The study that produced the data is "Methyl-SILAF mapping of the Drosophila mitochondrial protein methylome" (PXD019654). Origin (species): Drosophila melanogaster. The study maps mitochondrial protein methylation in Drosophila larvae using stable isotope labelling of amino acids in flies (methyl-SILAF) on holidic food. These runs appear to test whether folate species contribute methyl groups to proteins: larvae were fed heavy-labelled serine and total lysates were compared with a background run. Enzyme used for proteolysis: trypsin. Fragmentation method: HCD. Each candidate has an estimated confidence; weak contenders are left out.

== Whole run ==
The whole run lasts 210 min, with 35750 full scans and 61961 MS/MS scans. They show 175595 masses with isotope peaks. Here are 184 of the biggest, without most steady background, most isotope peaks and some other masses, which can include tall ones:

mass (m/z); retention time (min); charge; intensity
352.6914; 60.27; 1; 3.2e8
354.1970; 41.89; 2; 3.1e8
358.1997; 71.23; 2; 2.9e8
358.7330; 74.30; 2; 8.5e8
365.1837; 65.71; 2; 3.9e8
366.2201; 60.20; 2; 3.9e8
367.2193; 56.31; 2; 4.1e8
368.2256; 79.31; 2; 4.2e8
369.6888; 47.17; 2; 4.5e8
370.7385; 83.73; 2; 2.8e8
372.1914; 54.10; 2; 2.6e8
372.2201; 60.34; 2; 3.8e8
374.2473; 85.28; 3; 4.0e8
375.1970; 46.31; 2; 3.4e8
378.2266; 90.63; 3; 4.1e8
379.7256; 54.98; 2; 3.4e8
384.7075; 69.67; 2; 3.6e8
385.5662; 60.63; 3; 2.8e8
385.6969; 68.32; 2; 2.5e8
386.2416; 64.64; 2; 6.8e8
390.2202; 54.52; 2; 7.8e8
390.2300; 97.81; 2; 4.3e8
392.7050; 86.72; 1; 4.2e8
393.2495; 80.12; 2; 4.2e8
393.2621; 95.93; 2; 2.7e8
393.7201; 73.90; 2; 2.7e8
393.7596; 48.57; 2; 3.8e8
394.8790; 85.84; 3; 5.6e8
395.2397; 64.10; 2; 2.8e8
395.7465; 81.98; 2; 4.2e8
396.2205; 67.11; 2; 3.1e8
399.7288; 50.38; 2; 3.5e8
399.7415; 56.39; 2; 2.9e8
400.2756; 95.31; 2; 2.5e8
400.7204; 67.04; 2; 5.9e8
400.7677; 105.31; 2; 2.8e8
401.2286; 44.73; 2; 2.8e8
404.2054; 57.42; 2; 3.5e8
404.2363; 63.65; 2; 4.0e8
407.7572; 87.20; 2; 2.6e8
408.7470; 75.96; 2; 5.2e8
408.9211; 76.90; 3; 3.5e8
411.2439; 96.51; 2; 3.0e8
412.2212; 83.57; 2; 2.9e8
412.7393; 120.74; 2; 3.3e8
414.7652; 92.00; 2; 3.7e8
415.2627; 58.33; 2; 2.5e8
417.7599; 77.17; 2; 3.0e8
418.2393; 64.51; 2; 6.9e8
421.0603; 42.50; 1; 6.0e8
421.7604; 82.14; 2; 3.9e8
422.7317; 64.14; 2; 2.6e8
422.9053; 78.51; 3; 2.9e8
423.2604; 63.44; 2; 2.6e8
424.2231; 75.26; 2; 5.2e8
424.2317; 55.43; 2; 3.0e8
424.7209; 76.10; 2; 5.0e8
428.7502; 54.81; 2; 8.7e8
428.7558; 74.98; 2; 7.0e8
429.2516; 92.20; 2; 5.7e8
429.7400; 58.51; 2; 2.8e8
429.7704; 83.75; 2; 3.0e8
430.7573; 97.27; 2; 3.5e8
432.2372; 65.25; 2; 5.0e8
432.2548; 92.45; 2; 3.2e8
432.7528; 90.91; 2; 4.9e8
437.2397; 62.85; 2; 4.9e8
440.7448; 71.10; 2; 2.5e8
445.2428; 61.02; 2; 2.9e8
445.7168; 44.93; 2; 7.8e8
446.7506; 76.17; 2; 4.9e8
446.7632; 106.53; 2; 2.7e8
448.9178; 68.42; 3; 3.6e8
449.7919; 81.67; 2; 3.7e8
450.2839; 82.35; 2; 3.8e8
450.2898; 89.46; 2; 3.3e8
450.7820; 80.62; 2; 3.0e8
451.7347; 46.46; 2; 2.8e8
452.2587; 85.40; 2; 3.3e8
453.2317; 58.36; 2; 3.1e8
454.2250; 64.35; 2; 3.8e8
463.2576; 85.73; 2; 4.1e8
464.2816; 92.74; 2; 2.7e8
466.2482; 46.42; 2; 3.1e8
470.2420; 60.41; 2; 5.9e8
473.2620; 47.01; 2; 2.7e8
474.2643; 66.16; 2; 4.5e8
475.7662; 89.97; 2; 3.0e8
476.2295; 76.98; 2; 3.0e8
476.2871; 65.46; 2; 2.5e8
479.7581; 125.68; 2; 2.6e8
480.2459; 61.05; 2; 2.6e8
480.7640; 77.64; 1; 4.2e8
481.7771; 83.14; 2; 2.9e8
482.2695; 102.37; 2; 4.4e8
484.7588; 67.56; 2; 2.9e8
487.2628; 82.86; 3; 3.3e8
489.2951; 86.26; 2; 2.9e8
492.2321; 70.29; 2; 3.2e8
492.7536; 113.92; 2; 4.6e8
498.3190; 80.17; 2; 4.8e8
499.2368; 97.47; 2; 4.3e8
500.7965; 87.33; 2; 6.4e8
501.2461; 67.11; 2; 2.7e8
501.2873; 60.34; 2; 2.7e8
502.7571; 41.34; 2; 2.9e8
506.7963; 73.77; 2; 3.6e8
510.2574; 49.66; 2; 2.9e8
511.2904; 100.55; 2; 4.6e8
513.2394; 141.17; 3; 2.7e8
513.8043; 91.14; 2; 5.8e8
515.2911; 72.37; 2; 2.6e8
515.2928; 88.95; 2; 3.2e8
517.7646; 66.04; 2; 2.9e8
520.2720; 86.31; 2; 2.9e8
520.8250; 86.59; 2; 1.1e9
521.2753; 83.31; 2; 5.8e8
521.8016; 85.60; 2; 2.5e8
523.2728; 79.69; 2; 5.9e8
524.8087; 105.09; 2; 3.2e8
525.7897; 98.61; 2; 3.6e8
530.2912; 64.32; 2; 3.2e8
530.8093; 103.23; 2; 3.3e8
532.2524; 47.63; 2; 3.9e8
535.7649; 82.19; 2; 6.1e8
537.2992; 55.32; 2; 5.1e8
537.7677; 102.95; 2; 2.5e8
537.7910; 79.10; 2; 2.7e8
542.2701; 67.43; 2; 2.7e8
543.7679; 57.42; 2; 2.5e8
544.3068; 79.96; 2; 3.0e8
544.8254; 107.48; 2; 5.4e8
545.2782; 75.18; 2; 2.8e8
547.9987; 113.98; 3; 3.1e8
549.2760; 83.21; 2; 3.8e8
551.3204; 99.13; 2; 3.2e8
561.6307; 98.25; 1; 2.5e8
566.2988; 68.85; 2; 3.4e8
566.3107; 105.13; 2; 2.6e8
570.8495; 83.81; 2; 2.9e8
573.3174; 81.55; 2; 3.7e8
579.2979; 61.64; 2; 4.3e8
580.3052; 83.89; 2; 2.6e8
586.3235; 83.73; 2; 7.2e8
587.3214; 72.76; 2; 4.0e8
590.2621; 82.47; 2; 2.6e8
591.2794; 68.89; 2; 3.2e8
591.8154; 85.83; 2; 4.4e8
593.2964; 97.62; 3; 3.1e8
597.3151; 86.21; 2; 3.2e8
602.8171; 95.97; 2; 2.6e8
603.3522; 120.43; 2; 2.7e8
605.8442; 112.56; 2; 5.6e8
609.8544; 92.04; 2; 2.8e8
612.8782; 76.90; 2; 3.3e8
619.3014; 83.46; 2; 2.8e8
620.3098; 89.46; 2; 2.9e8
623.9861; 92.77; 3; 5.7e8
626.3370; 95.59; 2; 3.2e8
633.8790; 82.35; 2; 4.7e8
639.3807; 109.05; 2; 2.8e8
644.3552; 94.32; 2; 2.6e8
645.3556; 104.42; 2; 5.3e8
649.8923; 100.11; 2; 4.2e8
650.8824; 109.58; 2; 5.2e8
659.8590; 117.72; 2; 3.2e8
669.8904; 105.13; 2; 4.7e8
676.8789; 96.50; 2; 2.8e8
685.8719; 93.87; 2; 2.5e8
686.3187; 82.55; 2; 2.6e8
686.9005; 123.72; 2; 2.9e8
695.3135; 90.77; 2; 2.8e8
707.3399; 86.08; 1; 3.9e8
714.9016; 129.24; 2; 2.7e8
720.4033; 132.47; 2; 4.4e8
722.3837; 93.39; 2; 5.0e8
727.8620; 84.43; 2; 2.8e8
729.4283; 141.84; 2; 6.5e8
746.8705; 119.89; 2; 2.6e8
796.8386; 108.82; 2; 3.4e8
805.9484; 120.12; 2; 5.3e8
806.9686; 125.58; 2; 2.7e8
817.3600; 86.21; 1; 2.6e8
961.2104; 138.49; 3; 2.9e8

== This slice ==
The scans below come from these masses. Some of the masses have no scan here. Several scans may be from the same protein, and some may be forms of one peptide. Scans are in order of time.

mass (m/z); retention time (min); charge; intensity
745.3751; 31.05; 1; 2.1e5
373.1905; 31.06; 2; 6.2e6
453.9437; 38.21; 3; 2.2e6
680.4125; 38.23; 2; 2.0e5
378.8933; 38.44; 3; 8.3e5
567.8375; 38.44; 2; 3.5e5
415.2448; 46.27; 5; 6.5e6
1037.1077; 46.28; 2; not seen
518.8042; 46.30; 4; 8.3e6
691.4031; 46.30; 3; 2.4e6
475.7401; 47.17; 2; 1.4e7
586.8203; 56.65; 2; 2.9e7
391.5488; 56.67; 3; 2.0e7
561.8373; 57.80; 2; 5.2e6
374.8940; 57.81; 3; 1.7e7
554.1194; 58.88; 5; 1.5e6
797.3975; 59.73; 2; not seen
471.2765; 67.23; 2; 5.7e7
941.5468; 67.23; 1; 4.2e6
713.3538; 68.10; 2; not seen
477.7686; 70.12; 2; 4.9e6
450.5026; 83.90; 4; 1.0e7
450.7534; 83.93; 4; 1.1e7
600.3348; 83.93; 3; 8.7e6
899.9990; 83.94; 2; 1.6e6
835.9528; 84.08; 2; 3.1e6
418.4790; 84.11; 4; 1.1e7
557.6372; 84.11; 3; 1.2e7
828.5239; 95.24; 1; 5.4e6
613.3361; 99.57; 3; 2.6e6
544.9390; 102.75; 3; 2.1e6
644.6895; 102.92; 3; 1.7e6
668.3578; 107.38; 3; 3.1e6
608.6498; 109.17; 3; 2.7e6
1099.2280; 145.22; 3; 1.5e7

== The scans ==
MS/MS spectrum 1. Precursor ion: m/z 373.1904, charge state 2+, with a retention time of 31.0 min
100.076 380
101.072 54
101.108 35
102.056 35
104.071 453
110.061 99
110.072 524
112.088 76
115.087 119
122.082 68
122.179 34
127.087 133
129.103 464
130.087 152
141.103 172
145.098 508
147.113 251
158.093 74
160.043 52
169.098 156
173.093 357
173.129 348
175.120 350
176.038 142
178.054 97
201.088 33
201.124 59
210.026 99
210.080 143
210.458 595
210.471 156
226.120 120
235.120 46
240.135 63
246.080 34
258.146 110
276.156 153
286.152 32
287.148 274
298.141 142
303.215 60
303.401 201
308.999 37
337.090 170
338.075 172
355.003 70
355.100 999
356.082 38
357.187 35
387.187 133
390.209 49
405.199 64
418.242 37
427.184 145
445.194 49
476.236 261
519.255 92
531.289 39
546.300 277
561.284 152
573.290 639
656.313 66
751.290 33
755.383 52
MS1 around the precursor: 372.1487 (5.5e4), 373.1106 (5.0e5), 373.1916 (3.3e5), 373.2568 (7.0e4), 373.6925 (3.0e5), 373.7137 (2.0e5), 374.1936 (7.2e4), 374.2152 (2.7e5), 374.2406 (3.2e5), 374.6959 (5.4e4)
Candidates, best first:
1) ATPAEEK, probability 99%
Protein: MICOS complex subunit Mic60 (Mitofilin, P91928)
Fragment annotation:
147.113  y1 +K
276.156  y2 +E
405.199  y3 +E
476.236  y4 +A
573.290  y5 +P
287.148  y5++
173.093  b2 +AT
129.103  y1-H2O
130.087  y1-NH3
258.146  y2-H2O
387.187  y3-H2O
145.098  a2
298.141  internal-PAE
427.184  internal-PAEE
101.108  immonium K
102.056  immonium E

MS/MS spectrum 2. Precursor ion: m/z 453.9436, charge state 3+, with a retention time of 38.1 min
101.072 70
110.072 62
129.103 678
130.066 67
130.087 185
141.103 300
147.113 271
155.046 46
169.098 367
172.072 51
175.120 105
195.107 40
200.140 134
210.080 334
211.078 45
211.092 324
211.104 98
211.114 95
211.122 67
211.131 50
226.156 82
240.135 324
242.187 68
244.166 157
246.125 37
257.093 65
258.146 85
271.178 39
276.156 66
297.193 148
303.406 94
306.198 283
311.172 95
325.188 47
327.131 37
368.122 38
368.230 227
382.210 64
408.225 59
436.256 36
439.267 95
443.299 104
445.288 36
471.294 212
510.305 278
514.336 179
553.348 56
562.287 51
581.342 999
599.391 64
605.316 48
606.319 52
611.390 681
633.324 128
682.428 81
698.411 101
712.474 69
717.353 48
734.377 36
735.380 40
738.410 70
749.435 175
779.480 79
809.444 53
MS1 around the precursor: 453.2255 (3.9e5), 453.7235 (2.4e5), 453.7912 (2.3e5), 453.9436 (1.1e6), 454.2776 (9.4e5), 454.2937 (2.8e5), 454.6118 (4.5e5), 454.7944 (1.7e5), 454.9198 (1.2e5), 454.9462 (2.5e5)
Candidates, best first:
1) KPAAAAAPAPAAKPK, probability 99%
Protein: MICOS complex subunit Mic60 (Mitofilin, P91928)
Fragment annotation:
147.113  y1 +K
244.166  y2 +P
443.299  y4 +AK
514.336  y5 +A
611.390  y6 +P
306.198  y6++
682.428  y7 +A
779.480  y8 +P
226.156  b2 +KP
297.193  b3 +A
368.230  b4 +A
439.267  b5 +A
510.305  b6 +A
581.342  b7 +A
749.435  b9 +PA
129.103  y1-H2O
130.087  y1-NH3
211.131  b5-H2O++
553.348  a7
141.103  internal-PA-CO
169.098  internal-PA
200.140  internal-AK
240.135  internal-PAA
271.178  internal-AAK
311.172  internal-PAAA
382.210  internal-PAAAA
408.225  internal-PAPAA

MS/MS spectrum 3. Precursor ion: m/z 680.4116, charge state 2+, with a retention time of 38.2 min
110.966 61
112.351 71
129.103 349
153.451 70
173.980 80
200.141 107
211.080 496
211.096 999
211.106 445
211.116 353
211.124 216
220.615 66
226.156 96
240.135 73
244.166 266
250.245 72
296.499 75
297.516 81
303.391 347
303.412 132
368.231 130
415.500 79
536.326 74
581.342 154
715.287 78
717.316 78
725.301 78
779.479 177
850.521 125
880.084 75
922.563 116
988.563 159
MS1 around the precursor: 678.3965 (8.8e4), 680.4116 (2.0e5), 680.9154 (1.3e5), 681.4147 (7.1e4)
The same neutral mass as scan 2, at another charge and at about the same time. Shared peaks include scan 2's b2, b4, b7, y2 and y8.
Candidates, best first:
1) KPAAAAAPAPAAKPK, probability 90%
Protein: MICOS complex subunit Mic60 (Mitofilin, P91928)
Fragment annotation:
244.166  y2 +PK
779.479  y8
850.521  y9 +A
226.156  b2 +KP
368.231  b4 +AA
581.342  b7 +AAA
988.563  b12
129.103  y1-H2O

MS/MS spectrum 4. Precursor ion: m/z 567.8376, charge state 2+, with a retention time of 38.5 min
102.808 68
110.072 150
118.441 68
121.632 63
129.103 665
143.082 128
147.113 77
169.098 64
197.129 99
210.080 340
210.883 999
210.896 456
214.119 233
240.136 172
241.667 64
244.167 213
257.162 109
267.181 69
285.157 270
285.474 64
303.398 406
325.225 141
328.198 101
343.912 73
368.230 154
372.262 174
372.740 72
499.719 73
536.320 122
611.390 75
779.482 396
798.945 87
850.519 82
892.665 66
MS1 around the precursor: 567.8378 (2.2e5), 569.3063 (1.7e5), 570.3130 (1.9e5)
Against scan 3, the neutral mass is about 225.15 Da lighter. Recurring here: that scan's y2, y8 and y9. Moved by the same mass: that scan's b4 to 143.082 (b2 here).
Candidates, best first:
1) AAAAAPAPAAKPK, probability 99%
Protein: MICOS complex subunit Mic60 (Mitofilin, P91928)
Fragment annotation:
147.113  y1 +K
244.167  y2 +P
372.262  y3 +K
611.390  y6 +PAA
779.482  y8 +PA
850.519  y9 +A
143.082  b2 +AA
214.119  b3 +A
285.157  b4 +A
129.103  y1-H2O
257.162  a4
240.136  internal-AAP
368.230  internal-PAAK
536.320  internal-PAPAAK

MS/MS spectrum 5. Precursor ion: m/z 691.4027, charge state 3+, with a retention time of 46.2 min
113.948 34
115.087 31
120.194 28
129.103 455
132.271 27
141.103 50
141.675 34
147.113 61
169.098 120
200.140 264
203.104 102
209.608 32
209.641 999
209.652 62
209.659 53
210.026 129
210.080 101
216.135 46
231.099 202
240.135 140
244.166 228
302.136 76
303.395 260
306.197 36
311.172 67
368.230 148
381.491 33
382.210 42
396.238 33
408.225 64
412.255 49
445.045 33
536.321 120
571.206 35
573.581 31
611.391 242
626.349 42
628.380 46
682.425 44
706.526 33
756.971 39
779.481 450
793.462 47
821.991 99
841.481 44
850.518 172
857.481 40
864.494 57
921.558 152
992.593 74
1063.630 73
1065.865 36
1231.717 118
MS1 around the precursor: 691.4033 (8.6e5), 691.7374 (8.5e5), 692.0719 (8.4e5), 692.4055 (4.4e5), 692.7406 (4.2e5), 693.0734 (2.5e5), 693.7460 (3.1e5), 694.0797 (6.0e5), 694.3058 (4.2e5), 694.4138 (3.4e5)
Relative to scan 2, the neutral mass is about 712.38 Da heavier. Recurring here: that scan's y1, y2, y6, y6++, y7 and y8.
Candidates, best first:
1) TEAKPVSKPAAAAAPAPAAKPK, probability 99%
Protein: MICOS complex subunit Mic60 (Mitofilin, P91928)
Fragment annotation:
147.113  y1 +K
244.166  y2 +P
611.391  y6
306.197  y6++
682.425  y7 +A
779.481  y8 +P
850.518  y9 +A
921.558  y10 +A
992.593  y11 +A
1063.630  y12 +A
1231.717  y14 +PA
821.991  y18++
231.099  b2 +TE
302.136  b3 +A
626.349  b6 +KPV
841.481  b8 +SK
129.103  y1-H2O
203.104  a2
240.135  internal-PAA
311.172  internal-PAAA
368.230  internal-KPAA
382.210  internal-PAAAA
408.225  internal-PAPAA
412.255  internal-KPVS
536.321  internal-PAPAAK

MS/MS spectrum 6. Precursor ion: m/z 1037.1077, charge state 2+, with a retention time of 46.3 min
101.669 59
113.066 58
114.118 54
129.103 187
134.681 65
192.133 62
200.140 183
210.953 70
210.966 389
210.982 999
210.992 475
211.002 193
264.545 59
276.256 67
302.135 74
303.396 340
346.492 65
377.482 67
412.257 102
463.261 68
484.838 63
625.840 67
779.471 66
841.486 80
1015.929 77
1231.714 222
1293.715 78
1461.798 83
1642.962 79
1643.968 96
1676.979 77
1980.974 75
Candidates, best first:
1) TEAKPVSKPAAAAAPAPAAKPK isolated at M+1, probability 60%
2) something unlisted, probability 40%
Protein: MICOS complex subunit Mic60 (Mitofilin, P91928), if the peptide is right
Fragment annotation:
779.471  y8
1231.714  y14
1642.962  y18
302.135  b3 +TEA
841.486  b8
1293.715  b14
1461.798  b16 +PA
129.103  y1-H2O
1643.968  y18 M+1

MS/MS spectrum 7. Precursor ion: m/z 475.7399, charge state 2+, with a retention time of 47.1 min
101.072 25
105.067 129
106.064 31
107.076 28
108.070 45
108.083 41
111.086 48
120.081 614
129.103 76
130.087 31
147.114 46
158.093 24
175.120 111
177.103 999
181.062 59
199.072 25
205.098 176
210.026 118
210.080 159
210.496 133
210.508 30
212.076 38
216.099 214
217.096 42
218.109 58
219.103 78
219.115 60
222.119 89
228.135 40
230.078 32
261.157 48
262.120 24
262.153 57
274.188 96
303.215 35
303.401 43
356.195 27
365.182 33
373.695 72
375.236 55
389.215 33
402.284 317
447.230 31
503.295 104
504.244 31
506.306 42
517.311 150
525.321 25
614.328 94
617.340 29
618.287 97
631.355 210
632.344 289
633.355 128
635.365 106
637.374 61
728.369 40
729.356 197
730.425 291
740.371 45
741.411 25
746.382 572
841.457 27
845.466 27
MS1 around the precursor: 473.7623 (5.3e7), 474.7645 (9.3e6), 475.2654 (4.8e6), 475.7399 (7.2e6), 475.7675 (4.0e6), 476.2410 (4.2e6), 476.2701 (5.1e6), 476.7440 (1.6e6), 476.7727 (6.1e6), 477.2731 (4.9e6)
Candidates, best first:
1) GFNDDVRK, probability 99%
Protein: MICOS complex subunit Mic60 (Mitofilin, P91928)
Fragment annotation:
147.114  y1 +K
303.215  y2 +R
402.284  y3 +V
517.311  y4 +D
632.344  y5 +D
746.382  y6 +N
373.695  y6++
447.230  y7++ +F
205.098  b2 +GF
129.103  y1-H2O
130.087  y1-NH3
614.328  y5-H2O
728.369  y6-H2O
729.356  y6-NH3
365.182  y6-NH3++
177.103  a2
230.078  internal-ND
262.120  internal-FN
120.081  immonium F

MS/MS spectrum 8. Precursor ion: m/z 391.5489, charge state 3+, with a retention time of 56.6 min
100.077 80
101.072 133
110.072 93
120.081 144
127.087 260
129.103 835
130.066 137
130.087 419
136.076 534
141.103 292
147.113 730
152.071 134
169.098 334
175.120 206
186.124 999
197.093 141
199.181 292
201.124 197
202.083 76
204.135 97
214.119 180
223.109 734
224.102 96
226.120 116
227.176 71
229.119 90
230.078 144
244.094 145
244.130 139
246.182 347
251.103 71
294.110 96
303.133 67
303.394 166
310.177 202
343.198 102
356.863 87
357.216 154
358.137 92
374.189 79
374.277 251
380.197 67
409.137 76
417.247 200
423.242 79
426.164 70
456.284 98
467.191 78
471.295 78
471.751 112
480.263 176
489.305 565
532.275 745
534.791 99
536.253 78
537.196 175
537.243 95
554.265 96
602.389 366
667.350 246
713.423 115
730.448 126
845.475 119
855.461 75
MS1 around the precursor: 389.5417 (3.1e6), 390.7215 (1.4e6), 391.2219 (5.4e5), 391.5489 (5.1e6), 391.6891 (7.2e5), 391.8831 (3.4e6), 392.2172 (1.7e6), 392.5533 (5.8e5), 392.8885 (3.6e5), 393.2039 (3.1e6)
Candidates, best first:
1) NVNDQIDKVK, probability 99%
Protein: MICOS complex subunit Mic60 (Mitofilin, P91928)
Fragment annotation:
147.113  y1 +K
246.182  y2 +V
374.277  y3 +K
489.305  y4 +D
602.389  y5 +I
730.448  y6 +Q
845.475  y7 +D
423.242  y7++
480.263  y8++ +N
214.119  b2 +NV
129.103  y1-H2O
130.087  y1-NH3
471.295  y4-H2O
713.423  y6-NH3
357.216  y6-NH3++
471.751  y8-NH3++
197.093  b2-NH3
426.164  b4-NH3
186.124  a2
343.198  internal-DKV
358.137  internal-NDQ
456.284  internal-IDKV
101.072  immonium Q

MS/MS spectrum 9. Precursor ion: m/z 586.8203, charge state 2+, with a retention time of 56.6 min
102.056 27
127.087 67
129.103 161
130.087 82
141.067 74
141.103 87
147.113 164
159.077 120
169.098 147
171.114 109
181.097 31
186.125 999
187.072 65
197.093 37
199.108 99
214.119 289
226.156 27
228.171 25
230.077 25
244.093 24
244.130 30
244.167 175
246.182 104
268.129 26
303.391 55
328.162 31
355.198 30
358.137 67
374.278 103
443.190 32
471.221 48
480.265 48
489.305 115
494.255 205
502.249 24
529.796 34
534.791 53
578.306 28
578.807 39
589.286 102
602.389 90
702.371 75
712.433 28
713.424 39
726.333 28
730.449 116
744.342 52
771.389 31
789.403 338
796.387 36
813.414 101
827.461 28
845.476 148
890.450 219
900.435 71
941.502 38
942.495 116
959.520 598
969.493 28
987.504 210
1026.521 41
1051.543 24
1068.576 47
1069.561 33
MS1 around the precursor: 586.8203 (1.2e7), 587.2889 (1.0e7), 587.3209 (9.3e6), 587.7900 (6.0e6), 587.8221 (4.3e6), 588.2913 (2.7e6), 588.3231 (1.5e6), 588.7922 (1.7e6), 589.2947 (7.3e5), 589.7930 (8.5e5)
Same neutral mass as scan 8, in a different charge state and at about the same time. Recurring here: scan 8's y1, y2, y3, y4, y5, y6, y7 and y8++.
Candidates, best first:
1) NVNDQIDKVK, probability 99%
Protein: MICOS complex subunit Mic60 (Mitofilin, P91928)
Fragment annotation:
147.113  y1 +K
246.182  y2 +V
374.278  y3 +K
489.305  y4 +D
602.389  y5 +I
730.449  y6 +Q
845.476  y7 +D
959.520  y8 +N
480.265  y8++
529.796  y9++ +V
214.119  b2 +NV
328.162  b3 +N
443.190  b4 +D
1026.521  b9
129.103  y1-H2O
130.087  y1-NH3
228.171  y2-H2O
712.433  y6-H2O
713.424  y6-NH3
827.461  y7-H2O
941.502  y8-H2O
942.495  y8-NH3
197.093  b2-NH3
186.125  a2
578.306  precursor-NH3++
230.077  internal-ND
244.093  internal-DQ
244.130  internal-DK
358.137  internal-NDQ
471.221  internal-NDQI
578.807  precursor-NH3++ M+1
Likely co-fragmented peptide: GEPTSLSEEPK/2 at m/z 587.29, with b2 187.072, y2 244.167, y4 502.249, y5 589.286, y6 702.371, y7 789.403, y8 890.450, y9 987.504

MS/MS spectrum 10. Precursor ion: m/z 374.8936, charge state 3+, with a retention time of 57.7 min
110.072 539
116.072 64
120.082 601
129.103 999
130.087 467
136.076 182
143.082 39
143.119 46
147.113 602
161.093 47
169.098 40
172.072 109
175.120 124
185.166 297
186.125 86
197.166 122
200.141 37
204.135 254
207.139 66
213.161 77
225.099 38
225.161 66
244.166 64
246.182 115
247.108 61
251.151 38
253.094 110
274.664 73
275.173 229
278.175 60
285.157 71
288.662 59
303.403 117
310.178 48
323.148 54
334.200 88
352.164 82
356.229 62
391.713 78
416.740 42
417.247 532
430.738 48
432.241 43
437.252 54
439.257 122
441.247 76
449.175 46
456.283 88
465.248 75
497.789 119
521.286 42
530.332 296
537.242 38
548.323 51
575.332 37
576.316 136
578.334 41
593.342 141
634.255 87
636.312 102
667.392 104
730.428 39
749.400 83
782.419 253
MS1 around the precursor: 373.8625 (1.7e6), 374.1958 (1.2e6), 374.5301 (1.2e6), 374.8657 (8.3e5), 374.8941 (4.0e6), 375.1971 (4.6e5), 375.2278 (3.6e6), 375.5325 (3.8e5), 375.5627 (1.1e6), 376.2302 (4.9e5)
Candidates, best first:
1) KLVDHIGNVK, probability 99%
Protein: MICOS complex subunit Mic60 (Mitofilin, P91928)
Fragment annotation:
147.113  y1 +K
246.182  y2 +V
417.247  y4 +GN
530.332  y5 +I
667.392  y6 +H
334.200  y6++
782.419  y7 +D
391.713  y7++
441.247  y8++ +V
497.789  y9++ +L
456.283  b4
593.342  b5 +H
129.103  y1-H2O
130.087  y1-NH3
432.241  y8-H2O++
225.161  b2-NH3
575.332  b5-H2O
576.316  b5-NH3
288.662  b5-NH3++
430.738  b8-NH3++
172.072  internal-GN
185.166  internal-LV-CO
213.161  internal-LV
225.099  internal-DH-CO
251.151  internal-HI
253.094  internal-DH
285.157  internal-IGN
352.164  internal-VDH
465.248  internal-LVDH
110.072  immonium H

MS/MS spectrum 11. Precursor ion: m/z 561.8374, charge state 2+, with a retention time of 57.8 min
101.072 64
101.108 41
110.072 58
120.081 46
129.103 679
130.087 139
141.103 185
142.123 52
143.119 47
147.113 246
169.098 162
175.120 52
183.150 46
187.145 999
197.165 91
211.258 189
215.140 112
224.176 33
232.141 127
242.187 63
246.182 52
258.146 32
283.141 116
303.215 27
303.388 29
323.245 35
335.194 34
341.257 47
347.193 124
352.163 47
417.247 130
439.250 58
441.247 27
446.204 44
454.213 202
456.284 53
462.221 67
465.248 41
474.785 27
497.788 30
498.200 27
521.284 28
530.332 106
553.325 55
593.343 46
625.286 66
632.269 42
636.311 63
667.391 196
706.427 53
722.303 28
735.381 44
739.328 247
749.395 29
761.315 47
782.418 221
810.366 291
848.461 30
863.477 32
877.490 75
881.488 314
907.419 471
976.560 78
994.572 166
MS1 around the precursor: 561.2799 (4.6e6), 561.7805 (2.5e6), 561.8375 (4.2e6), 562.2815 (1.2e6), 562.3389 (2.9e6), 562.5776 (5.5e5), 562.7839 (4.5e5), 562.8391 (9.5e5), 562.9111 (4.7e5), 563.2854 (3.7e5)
The same neutral mass as scan 10, in a different charge state and at about the same time. Recurring here: scan 10's y1, y2, y4, y5, y6, y7, y8++ and y9++.
Candidates, best first:
1) KLVDHIGNVK, probability 99%
Protein: MICOS complex subunit Mic60 (Mitofilin, P91928)
Fragment annotation:
147.113  y1 +K
246.182  y2 +V
417.247  y4 +GN
530.332  y5 +I
667.391  y6 +H
782.418  y7 +D
881.488  y8 +V
441.247  y8++
994.572  y9 +L
497.788  y9++
242.187  b2 +KL
341.257  b3 +V
456.284  b4 +D
593.343  b5 +H
706.427  b6 +I
877.490  b8 +GN
439.250  b8++
976.560  b9 +V
129.103  y1-H2O
130.087  y1-NH3
863.477  y8-H2O
224.176  b2-H2O
323.245  b3-H2O
101.108  a1
553.325  precursor-NH3++
352.163  internal-VDH
465.248  internal-LVDH
110.072  immonium H
Likely co-fragmented peptide: TIPANYDAEK/2 at m/z 561.28, with b2 215.140, y3 347.193, y4 462.221, y5 625.286, y6 739.328, y7 810.366, y8 907.419

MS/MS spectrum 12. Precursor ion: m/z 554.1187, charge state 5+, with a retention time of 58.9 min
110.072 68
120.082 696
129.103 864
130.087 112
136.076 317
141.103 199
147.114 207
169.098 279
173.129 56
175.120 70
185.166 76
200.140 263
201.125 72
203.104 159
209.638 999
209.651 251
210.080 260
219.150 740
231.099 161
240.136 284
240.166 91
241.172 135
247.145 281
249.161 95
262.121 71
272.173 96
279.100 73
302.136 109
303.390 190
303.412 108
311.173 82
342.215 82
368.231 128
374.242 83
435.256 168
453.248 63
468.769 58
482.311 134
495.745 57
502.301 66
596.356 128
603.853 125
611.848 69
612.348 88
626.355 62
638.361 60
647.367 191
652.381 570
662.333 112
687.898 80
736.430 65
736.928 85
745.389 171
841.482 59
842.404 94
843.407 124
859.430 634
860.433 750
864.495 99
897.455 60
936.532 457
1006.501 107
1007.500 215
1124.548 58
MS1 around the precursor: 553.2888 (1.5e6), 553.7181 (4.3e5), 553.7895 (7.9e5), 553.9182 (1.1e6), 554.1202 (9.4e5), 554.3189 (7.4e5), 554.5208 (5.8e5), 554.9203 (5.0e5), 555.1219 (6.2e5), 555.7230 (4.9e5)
Candidates, best first:
1) TEAKPVSKPAAAAAPAPAAKPKDNPLPR isolated at M+2, probability 99%
Protein: MICOS complex subunit Mic60 (Mitofilin, P91928)
Fragment annotation:
175.120  y1 +R
272.173  y2 +P
482.311  y4 +PL
596.356  y5 +N
936.532  y8 +PKD
468.769  y8++
603.853  y11++ +AAK
652.381  y12++ +P
435.256  y12+++
687.898  y13++ +A
736.430  y14++ +P
231.099  b2 +TE
302.136  b3 +A
626.355  b6 +KPV
841.482  b8 +SK
611.848  b13++
647.367  b14++ +A
368.231  y3-NH3
638.361  b14-H2O++
203.104  a2
240.136  internal-PAA
311.173  internal-PAAA
453.248  internal-PAAAAA
612.348  b13++ M+1
736.928  y14++ M+1

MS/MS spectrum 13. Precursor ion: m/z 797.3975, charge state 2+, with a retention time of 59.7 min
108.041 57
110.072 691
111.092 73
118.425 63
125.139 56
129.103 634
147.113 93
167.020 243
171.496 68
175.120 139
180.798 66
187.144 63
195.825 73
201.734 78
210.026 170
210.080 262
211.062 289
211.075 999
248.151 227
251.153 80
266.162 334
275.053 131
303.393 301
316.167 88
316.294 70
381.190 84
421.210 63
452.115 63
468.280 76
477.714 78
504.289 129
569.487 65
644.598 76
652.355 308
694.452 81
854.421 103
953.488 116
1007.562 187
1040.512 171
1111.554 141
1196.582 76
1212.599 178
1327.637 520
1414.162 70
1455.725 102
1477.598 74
Candidates, best first:
1) HKDTASVSDKYWR isolated at M+1, probability 99%
Protein: MICOS complex subunit Mic60 (Mitofilin, P91928)
Fragment annotation:
175.120  y1 +R
652.355  y4 +KYW
854.421  y6 +SD
953.488  y7 +V
1040.512  y8 +S
1111.554  y9 +A
1212.599  y10 +T
1327.637  y11 +D
1455.725  y12 +K
266.162  b2 +HK
381.190  b3 +D
248.151  b2-H2O
110.072  immonium H

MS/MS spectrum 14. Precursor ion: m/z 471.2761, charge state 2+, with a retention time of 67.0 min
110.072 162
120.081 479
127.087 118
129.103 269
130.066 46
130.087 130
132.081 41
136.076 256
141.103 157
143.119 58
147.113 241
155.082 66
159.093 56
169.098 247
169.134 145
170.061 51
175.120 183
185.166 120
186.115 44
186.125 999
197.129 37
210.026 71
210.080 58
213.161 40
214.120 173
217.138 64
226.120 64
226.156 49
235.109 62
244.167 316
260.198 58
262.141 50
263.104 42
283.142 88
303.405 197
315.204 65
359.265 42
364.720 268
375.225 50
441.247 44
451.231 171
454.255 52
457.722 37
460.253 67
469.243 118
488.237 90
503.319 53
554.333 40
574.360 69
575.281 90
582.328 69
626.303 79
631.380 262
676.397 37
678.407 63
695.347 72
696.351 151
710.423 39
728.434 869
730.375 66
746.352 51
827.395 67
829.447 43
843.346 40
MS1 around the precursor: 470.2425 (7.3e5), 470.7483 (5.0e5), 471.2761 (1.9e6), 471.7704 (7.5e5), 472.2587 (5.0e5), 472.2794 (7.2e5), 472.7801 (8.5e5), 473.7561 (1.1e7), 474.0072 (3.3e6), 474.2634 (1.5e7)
Candidates, best first:
1) NVPGAGSVIK, probability 99%
Protein: MICOS complex subunit Mic60 (Mitofilin, P91928)
Fragment annotation:
147.113  y1 +K
260.198  y2 +I
359.265  y3 +V
503.319  y5 +GS
574.360  y6 +A
631.380  y7 +G
728.434  y8 +P
364.720  y8++
214.120  b2 +NV
129.103  y1-H2O
130.087  y1-NH3
710.423  y8-H2O
186.125  a2
226.120  internal-PGA
283.142  internal-PGAG
469.243  internal-PGAGSV

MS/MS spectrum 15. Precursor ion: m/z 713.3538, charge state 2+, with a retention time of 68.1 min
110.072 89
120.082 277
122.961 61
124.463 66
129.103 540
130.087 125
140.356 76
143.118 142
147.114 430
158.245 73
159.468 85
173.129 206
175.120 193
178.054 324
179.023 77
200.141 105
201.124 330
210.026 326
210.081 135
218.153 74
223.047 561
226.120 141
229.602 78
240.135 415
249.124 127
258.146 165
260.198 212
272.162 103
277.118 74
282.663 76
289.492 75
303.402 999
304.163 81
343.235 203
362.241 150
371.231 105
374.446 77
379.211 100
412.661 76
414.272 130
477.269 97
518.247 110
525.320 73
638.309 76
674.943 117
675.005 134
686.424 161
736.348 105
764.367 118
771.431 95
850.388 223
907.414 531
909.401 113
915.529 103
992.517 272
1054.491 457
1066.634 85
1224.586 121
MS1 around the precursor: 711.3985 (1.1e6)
Candidates, best first:
1) VTGLFGGGSGDDKSK isolated at M+1, probability 90%
Protein: MICOS complex subunit Mic60 (Mitofilin, P91928)
Fragment annotation:
147.114  y1 +K
362.241  y3 +KS
477.269  y4 +D
736.348  y7 +SGD
850.388  y9 +GG
907.414  y10 +G
1054.491  y11 +F
1224.586  y13 +GL
201.124  b2 +VT
258.146  b3 +G
371.231  b4 +L
129.103  y1-H2O
130.087  y1-NH3
240.135  b3-H2O
173.129  a2
343.235  a4
272.162  internal-TGL
120.082  immonium F

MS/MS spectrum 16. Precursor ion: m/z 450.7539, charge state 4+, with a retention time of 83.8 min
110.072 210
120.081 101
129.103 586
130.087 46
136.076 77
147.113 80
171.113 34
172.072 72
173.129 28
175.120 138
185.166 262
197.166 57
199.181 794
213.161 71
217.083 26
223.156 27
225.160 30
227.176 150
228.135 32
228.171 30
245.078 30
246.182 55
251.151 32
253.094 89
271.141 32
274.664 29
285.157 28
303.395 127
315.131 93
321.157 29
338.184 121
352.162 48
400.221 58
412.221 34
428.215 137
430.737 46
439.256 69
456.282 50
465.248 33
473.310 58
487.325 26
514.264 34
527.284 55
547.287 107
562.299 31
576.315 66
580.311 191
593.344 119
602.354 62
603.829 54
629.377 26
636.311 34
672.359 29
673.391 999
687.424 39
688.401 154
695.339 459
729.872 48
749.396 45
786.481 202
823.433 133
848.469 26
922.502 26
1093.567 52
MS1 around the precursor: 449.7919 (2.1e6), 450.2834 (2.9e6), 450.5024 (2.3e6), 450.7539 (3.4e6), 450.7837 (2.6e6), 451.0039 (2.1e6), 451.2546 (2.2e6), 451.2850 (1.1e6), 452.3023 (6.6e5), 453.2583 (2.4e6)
Candidates, best first:
1) KLVDHIGNVKDELYR isolated at M+1, probability 99%
Protein: MICOS complex subunit Mic60 (Mitofilin, P91928)
Fragment annotation:
175.120  y1 +R
338.184  y2 +Y
580.311  y4 +EL
695.339  y5 +D
823.433  y6 +K
412.221  y6++
922.502  y7 +V
1093.567  y9 +GN
547.287  y9++
603.829  y10++ +I
672.359  y11++ +H
729.872  y12++ +D
456.282  b4
593.344  b5 +H
321.157  y2-NH3
562.299  y4-H2O
225.160  b2-NH3
576.315  b5-NH3
430.737  b8-NH3++
271.141  internal-GNV
285.157  internal-IGN
352.162  internal-VDH
465.248  internal-LVDH
110.072  immonium H
136.076  immonium Y

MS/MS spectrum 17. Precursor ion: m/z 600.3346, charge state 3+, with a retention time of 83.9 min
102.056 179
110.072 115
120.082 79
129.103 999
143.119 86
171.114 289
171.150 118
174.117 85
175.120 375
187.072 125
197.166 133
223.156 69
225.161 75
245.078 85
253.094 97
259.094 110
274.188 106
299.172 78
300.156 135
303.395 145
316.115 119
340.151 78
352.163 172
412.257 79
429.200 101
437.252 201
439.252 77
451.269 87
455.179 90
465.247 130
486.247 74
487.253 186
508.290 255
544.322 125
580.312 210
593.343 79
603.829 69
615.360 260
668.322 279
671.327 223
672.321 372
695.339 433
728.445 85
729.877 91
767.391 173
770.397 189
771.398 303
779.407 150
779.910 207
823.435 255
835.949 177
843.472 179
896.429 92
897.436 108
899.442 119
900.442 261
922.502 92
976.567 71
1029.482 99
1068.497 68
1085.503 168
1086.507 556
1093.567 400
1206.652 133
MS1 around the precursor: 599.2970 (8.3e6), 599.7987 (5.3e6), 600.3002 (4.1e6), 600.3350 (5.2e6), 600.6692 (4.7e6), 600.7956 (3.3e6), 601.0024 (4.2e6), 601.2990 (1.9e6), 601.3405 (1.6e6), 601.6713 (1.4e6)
Against scan 11, the neutral mass is about 676.32 Da heavier. The peaks in common include scan 11's b5, b8++ and b9. Shifted by that mass, divided by the ion's charge: scan 11's y1 to 823.435 (y6 here), y2 to 922.502 (y7 here), y4 to 1093.567 (y9 here), y5 to 1206.652 (y10 here), y8++ to 779.407 (y13++ here).
Candidates, best first:
1) KLVDHIGNVKDELYR, probability 99%
Protein: MICOS complex subunit Mic60 (Mitofilin, P91928)
Fragment annotation:
175.120  y1 +R
451.269  y3 +LY
580.312  y4 +E
695.339  y5 +D
823.435  y6 +K
922.502  y7 +V
1093.567  y9 +GN
1206.652  y10 +I
603.829  y10++
729.877  y12++ +DH
779.407  y13++ +V
835.949  y14++ +L
593.343  b5
439.252  b8++ +IGN
976.567  b9 +V
770.397  y13-H2O++
225.161  b2-NH3
544.322  b10-NH3++
352.163  internal-VDH
465.247  internal-LVDH
102.056  immonium E
110.072  immonium H
779.910  y13++ M+1

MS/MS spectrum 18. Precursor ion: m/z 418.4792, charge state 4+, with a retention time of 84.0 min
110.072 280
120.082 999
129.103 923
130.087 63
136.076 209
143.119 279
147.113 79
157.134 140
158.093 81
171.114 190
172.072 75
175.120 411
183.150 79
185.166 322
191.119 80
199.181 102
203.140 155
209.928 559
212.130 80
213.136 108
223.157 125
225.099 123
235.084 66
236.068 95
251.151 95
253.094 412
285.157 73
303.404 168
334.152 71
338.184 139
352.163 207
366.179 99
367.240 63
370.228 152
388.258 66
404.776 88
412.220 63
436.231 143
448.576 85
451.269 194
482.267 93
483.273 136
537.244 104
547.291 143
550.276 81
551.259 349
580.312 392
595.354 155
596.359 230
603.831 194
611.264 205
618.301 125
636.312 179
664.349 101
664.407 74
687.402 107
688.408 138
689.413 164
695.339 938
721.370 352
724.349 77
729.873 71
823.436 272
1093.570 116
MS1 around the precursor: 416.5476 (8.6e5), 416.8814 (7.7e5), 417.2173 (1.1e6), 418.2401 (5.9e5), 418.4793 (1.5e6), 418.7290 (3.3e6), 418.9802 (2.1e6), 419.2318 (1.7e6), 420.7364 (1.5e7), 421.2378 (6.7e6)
Relative to scan 17, the neutral mass is about 128.09 Da lighter. Recurring here: that scan's y1, y3, y4, y5, y6, y9, y10++ and y12++.
Candidates, best first:
1) LVDHIGNVKDELYR, probability 99%
Protein: MICOS complex subunit Mic60 (Mitofilin, P91928)
Fragment annotation:
175.120  y1 +R
338.184  y2 +Y
451.269  y3 +L
580.312  y4 +E
695.339  y5 +D
823.436  y6 +K
412.220  y6++
1093.570  y9 +GNV
547.291  y9++
603.831  y10++ +I
448.576  y11+++ +H
729.873  y12++ +D
158.093  y1-NH3
185.166  a2
285.157  internal-IGN
352.163  internal-VDH
366.179  internal-DHI
110.072  immonium H
136.076  immonium Y

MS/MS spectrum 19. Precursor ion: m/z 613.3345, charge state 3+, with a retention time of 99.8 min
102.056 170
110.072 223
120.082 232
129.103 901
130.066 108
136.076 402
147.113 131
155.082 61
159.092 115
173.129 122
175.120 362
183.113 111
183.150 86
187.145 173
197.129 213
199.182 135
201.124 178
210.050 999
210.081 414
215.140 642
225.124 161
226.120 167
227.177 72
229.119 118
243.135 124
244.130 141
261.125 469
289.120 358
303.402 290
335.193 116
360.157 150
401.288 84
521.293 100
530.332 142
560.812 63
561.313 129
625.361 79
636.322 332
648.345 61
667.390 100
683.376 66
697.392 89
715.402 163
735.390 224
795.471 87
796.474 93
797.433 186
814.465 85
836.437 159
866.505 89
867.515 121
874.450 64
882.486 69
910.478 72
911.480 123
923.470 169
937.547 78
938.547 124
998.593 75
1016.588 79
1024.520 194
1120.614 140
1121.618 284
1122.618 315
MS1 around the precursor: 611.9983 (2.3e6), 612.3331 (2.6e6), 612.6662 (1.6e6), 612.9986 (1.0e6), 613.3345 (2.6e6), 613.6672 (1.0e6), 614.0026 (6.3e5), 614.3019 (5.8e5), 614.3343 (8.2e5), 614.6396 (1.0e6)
Candidates, best first:
1) VKSGIETVTSTVDSVTSK, probability 99%
Protein: MICOS complex subunit Mic60 (Mitofilin, P91928)
Fragment annotation:
147.113  y1 +K
335.193  y3 +TS
521.293  y5 +SV
636.322  y6 +D
735.390  y7 +V
836.437  y8 +T
923.470  y9 +S
1024.520  y10 +T
715.402  b7
814.465  b8 +V
129.103  y1-H2O
159.092  y3-H2O++
697.392  b7-H2O
797.433  b8-NH3
102.056  immonium E

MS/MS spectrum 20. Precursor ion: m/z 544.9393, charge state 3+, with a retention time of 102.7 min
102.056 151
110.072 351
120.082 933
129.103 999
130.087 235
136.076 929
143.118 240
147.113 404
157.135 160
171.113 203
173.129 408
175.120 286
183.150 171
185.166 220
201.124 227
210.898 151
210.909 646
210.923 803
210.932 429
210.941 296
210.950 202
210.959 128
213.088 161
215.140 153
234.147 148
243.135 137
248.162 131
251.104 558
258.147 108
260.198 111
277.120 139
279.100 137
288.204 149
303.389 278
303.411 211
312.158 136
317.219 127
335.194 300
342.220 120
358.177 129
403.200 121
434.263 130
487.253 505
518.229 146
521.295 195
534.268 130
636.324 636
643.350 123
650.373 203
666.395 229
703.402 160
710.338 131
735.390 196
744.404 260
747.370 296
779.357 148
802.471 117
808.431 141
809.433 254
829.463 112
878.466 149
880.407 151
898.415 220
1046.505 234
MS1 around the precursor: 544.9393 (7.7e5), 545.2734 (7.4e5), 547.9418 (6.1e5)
Against scan 19, the neutral mass is about 205.19 Da lighter. The peaks in common include that scan's y1, y3, y5, y6 and y7.
Candidates, best first:
1) SGIETVTSTVDSVTSK + a sodium ion in place of a proton (+21.982 Da) (site open), probability 90%
Protein: MICOS complex subunit Mic60 (Mitofilin, P91928)
Fragment annotation:
147.113  y1 +K
234.147  y2 +S
335.194  y3 +T
434.263  y4 +V
521.295  y5 +S
636.324  y6 +D
735.390  y7 +V
258.147  b3 +SGI
710.338  b7
898.415  b9 +ST
129.103  y1-H2O
130.087  y1-NH3
779.357  b8-H2O
880.407  b9-H2O

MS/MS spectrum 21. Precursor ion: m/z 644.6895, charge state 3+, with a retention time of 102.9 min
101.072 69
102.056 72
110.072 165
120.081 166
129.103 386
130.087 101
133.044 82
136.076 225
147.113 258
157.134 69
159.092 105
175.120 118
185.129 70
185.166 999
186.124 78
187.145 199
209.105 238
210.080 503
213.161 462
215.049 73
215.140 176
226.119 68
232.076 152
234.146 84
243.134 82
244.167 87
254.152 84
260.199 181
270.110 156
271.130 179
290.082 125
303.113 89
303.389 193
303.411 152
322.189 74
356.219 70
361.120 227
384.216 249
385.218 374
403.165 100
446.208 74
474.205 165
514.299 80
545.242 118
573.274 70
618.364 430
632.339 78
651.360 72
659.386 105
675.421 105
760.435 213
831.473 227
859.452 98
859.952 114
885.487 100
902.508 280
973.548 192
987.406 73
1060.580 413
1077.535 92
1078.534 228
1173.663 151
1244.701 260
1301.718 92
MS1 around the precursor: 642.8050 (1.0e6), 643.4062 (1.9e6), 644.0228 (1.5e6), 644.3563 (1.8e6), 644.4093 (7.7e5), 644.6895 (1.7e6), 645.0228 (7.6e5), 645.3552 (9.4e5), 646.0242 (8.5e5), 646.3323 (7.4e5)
Candidates, best first:
1) IVAC[+57.0215]EIALSAAATAQNAKK isolated at M+2, probability 99%
Protein: MICOS complex subunit Mic60 (Mitofilin, P91928)
Fragment annotation:
147.113  y1 +K
659.386  y6
760.435  y7 +T
831.473  y8 +A
902.508  y9 +A
973.548  y10 +A
1060.580  y11 +S
1173.663  y12 +L
1244.701  y13 +A
859.452  y17++
213.161  b2 +IV
573.274  b5 +AC[+57.0215]E
129.103  y1-H2O
130.087  y1-NH3
885.487  y9-NH3
185.166  a2
361.120  internal-AC[+57.0215]E
403.165  internal-C[+57.0215]EI
474.205  internal-AC[+57.0215]EI
101.072  immonium Q
102.056  immonium E
133.044  immonium C(cam)
859.952  y17++ M+1

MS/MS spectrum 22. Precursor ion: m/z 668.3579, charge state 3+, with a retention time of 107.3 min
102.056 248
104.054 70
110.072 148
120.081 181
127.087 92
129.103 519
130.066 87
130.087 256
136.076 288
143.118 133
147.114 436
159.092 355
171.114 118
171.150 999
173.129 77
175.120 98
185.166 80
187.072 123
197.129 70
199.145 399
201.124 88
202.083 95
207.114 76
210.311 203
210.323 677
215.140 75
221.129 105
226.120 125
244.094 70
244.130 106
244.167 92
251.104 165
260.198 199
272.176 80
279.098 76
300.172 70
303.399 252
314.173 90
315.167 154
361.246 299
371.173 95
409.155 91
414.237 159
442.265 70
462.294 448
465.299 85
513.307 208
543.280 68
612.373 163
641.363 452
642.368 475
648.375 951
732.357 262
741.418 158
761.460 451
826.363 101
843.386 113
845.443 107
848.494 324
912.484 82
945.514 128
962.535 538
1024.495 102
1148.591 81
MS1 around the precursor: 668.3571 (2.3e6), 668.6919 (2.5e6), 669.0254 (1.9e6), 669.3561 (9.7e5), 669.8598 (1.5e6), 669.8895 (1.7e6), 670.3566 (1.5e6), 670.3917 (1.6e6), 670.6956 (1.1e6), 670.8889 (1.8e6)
Candidates, best first:
1) VVDKAVENGENSLWTTLK, probability 99%
Protein: MICOS complex subunit Mic60 (Mitofilin, P91928)
Fragment annotation:
147.114  y1 +K
260.198  y2 +L
361.246  y3 +T
462.294  y4 +T
648.375  y5 +W
761.460  y6 +L
848.494  y7 +S
962.535  y8 +N
1148.591  y10 +GE
845.443  y15++
199.145  b2 +VV
314.173  b3 +D
442.265  b4 +K
513.307  b5 +A
612.373  b6 +V
741.418  b7 +E
912.484  b9 +NG
129.103  y1-H2O
130.087  y1-NH3
945.514  y8-NH3
1024.495  b10-NH3
171.150  a2
143.118  internal-AV-CO
171.114  internal-AV
173.129  internal-SL-CO
187.072  internal-GE
197.129  internal-TL-H2O
201.124  internal-SL
202.083  internal-NS
215.140  internal-TL
244.094  internal-EN
244.130  internal-DK
272.176  internal-LW-CO
300.172  internal-LW
315.167  internal-DKA
414.237  internal-VDKA
102.056  immonium E
159.092  immonium W

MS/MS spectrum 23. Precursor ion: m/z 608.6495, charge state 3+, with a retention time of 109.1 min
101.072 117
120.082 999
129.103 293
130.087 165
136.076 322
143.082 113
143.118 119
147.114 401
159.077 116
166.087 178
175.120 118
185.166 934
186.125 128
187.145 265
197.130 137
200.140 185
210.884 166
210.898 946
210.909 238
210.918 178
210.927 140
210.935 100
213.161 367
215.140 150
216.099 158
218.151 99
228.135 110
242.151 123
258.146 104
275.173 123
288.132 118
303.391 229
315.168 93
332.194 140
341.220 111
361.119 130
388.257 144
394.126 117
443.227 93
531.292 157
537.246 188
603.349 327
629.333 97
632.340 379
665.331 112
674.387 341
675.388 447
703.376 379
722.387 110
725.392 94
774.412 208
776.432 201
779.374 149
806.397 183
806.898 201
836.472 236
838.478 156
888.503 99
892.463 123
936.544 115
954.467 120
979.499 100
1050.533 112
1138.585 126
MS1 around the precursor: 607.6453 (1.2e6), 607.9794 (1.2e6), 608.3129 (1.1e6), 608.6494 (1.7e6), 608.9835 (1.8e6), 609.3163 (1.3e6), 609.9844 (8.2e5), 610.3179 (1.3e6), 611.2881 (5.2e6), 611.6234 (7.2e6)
Candidates, best first:
1) IVAC[+57.0215]EIALSAAATAQNAK with a sodium ion in place of a proton (+21.982 Da); the site is not settled, probability 90%
Protein: MICOS complex subunit Mic60 (Mitofilin, P91928)
Fragment annotation:
147.114  y1 +K
218.151  y2 +A
332.194  y3 +N
531.292  y5 +AQ
632.340  y6 +T
703.376  y7 +A
774.412  y8 +A
806.397  y16++
213.161  b2 +IV
779.374  b7
892.463  b8 +L
979.499  b9 +S
1050.533  b10 +A
129.103  y1-H2O
130.087  y1-NH3
200.140  y2-H2O
315.168  y3-NH3
443.227  y4-NH3
185.166  a2
101.072  immonium Q
806.898  y16++ M+1

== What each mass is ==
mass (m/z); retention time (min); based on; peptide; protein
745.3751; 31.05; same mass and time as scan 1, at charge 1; ATPAEEK; Mitofilin
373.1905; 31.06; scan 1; ATPAEEK; Mitofilin
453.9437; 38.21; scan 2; KPAAAAAPAPAAKPK; Mitofilin
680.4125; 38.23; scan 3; KPAAAAAPAPAAKPK; Mitofilin
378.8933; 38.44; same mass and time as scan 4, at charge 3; AAAAAPAPAAKPK; Mitofilin
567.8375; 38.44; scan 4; AAAAAPAPAAKPK; Mitofilin
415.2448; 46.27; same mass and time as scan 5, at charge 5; TEAKPVSKPAAAAAPAPAAKPK; Mitofilin
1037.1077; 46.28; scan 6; TEAKPVSKPAAAAAPAPAAKPK isolated at M+1 (uncertain); Mitofilin, if the peptide is right
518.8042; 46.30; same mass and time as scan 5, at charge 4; TEAKPVSKPAAAAAPAPAAKPK; Mitofilin
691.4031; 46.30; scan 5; TEAKPVSKPAAAAAPAPAAKPK; Mitofilin
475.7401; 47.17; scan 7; GFNDDVRK; Mitofilin
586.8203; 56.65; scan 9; NVNDQIDKVK; Mitofilin
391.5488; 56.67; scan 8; NVNDQIDKVK; Mitofilin
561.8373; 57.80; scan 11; KLVDHIGNVK; Mitofilin
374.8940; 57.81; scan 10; KLVDHIGNVK; Mitofilin
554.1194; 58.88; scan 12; TEAKPVSKPAAAAAPAPAAKPKDNPLPR isolated at M+2; Mitofilin
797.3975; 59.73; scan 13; HKDTASVSDKYWR isolated at M+1; Mitofilin
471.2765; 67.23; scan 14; NVPGAGSVIK; Mitofilin
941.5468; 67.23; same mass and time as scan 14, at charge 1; NVPGAGSVIK; Mitofilin
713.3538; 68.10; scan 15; VTGLFGGGSGDDKSK isolated at M+1; Mitofilin
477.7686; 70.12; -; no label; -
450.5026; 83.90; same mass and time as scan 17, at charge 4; KLVDHIGNVKDELYR; Mitofilin
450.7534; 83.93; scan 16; KLVDHIGNVKDELYR isolated at M+1; Mitofilin
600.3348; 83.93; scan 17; KLVDHIGNVKDELYR; Mitofilin
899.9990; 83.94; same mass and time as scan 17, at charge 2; KLVDHIGNVKDELYR; Mitofilin
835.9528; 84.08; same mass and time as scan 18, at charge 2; LVDHIGNVKDELYR; Mitofilin
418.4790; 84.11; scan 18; LVDHIGNVKDELYR; Mitofilin
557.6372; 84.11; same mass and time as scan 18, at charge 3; LVDHIGNVKDELYR; Mitofilin
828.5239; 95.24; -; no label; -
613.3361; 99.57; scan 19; VKSGIETVTSTVDSVTSK; Mitofilin
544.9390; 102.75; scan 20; SGIETVTSTVDSVTSK + a sodium ion in place of a proton (+21.982 Da) (site open); Mitofilin
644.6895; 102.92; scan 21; IVAC[+57.0215]EIALSAAATAQNAKK isolated at M+2; Mitofilin
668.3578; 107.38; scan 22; VVDKAVENGENSLWTTLK; Mitofilin
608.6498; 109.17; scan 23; IVAC[+57.0215]EIALSAAATAQNAK plus a sodium ion in place of a proton (+21.982 Da), site not determined; Mitofilin
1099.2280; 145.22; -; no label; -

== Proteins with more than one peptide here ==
- Scans 1, 2, 3, 4, 5, 7, 8, 9, 10, 11, 12, 13, 14, 15, 16, 17, 18, 19, 20, 21, 22 and 23: 18 peptides of MICOS complex subunit Mic60 (Mitofilin, P91928). These scans cover residues 104-113, 128-168, 177-183, 194-221, 250-275, 299-317 and 327-354 of its 739 residues. Scan 6 may belong here too.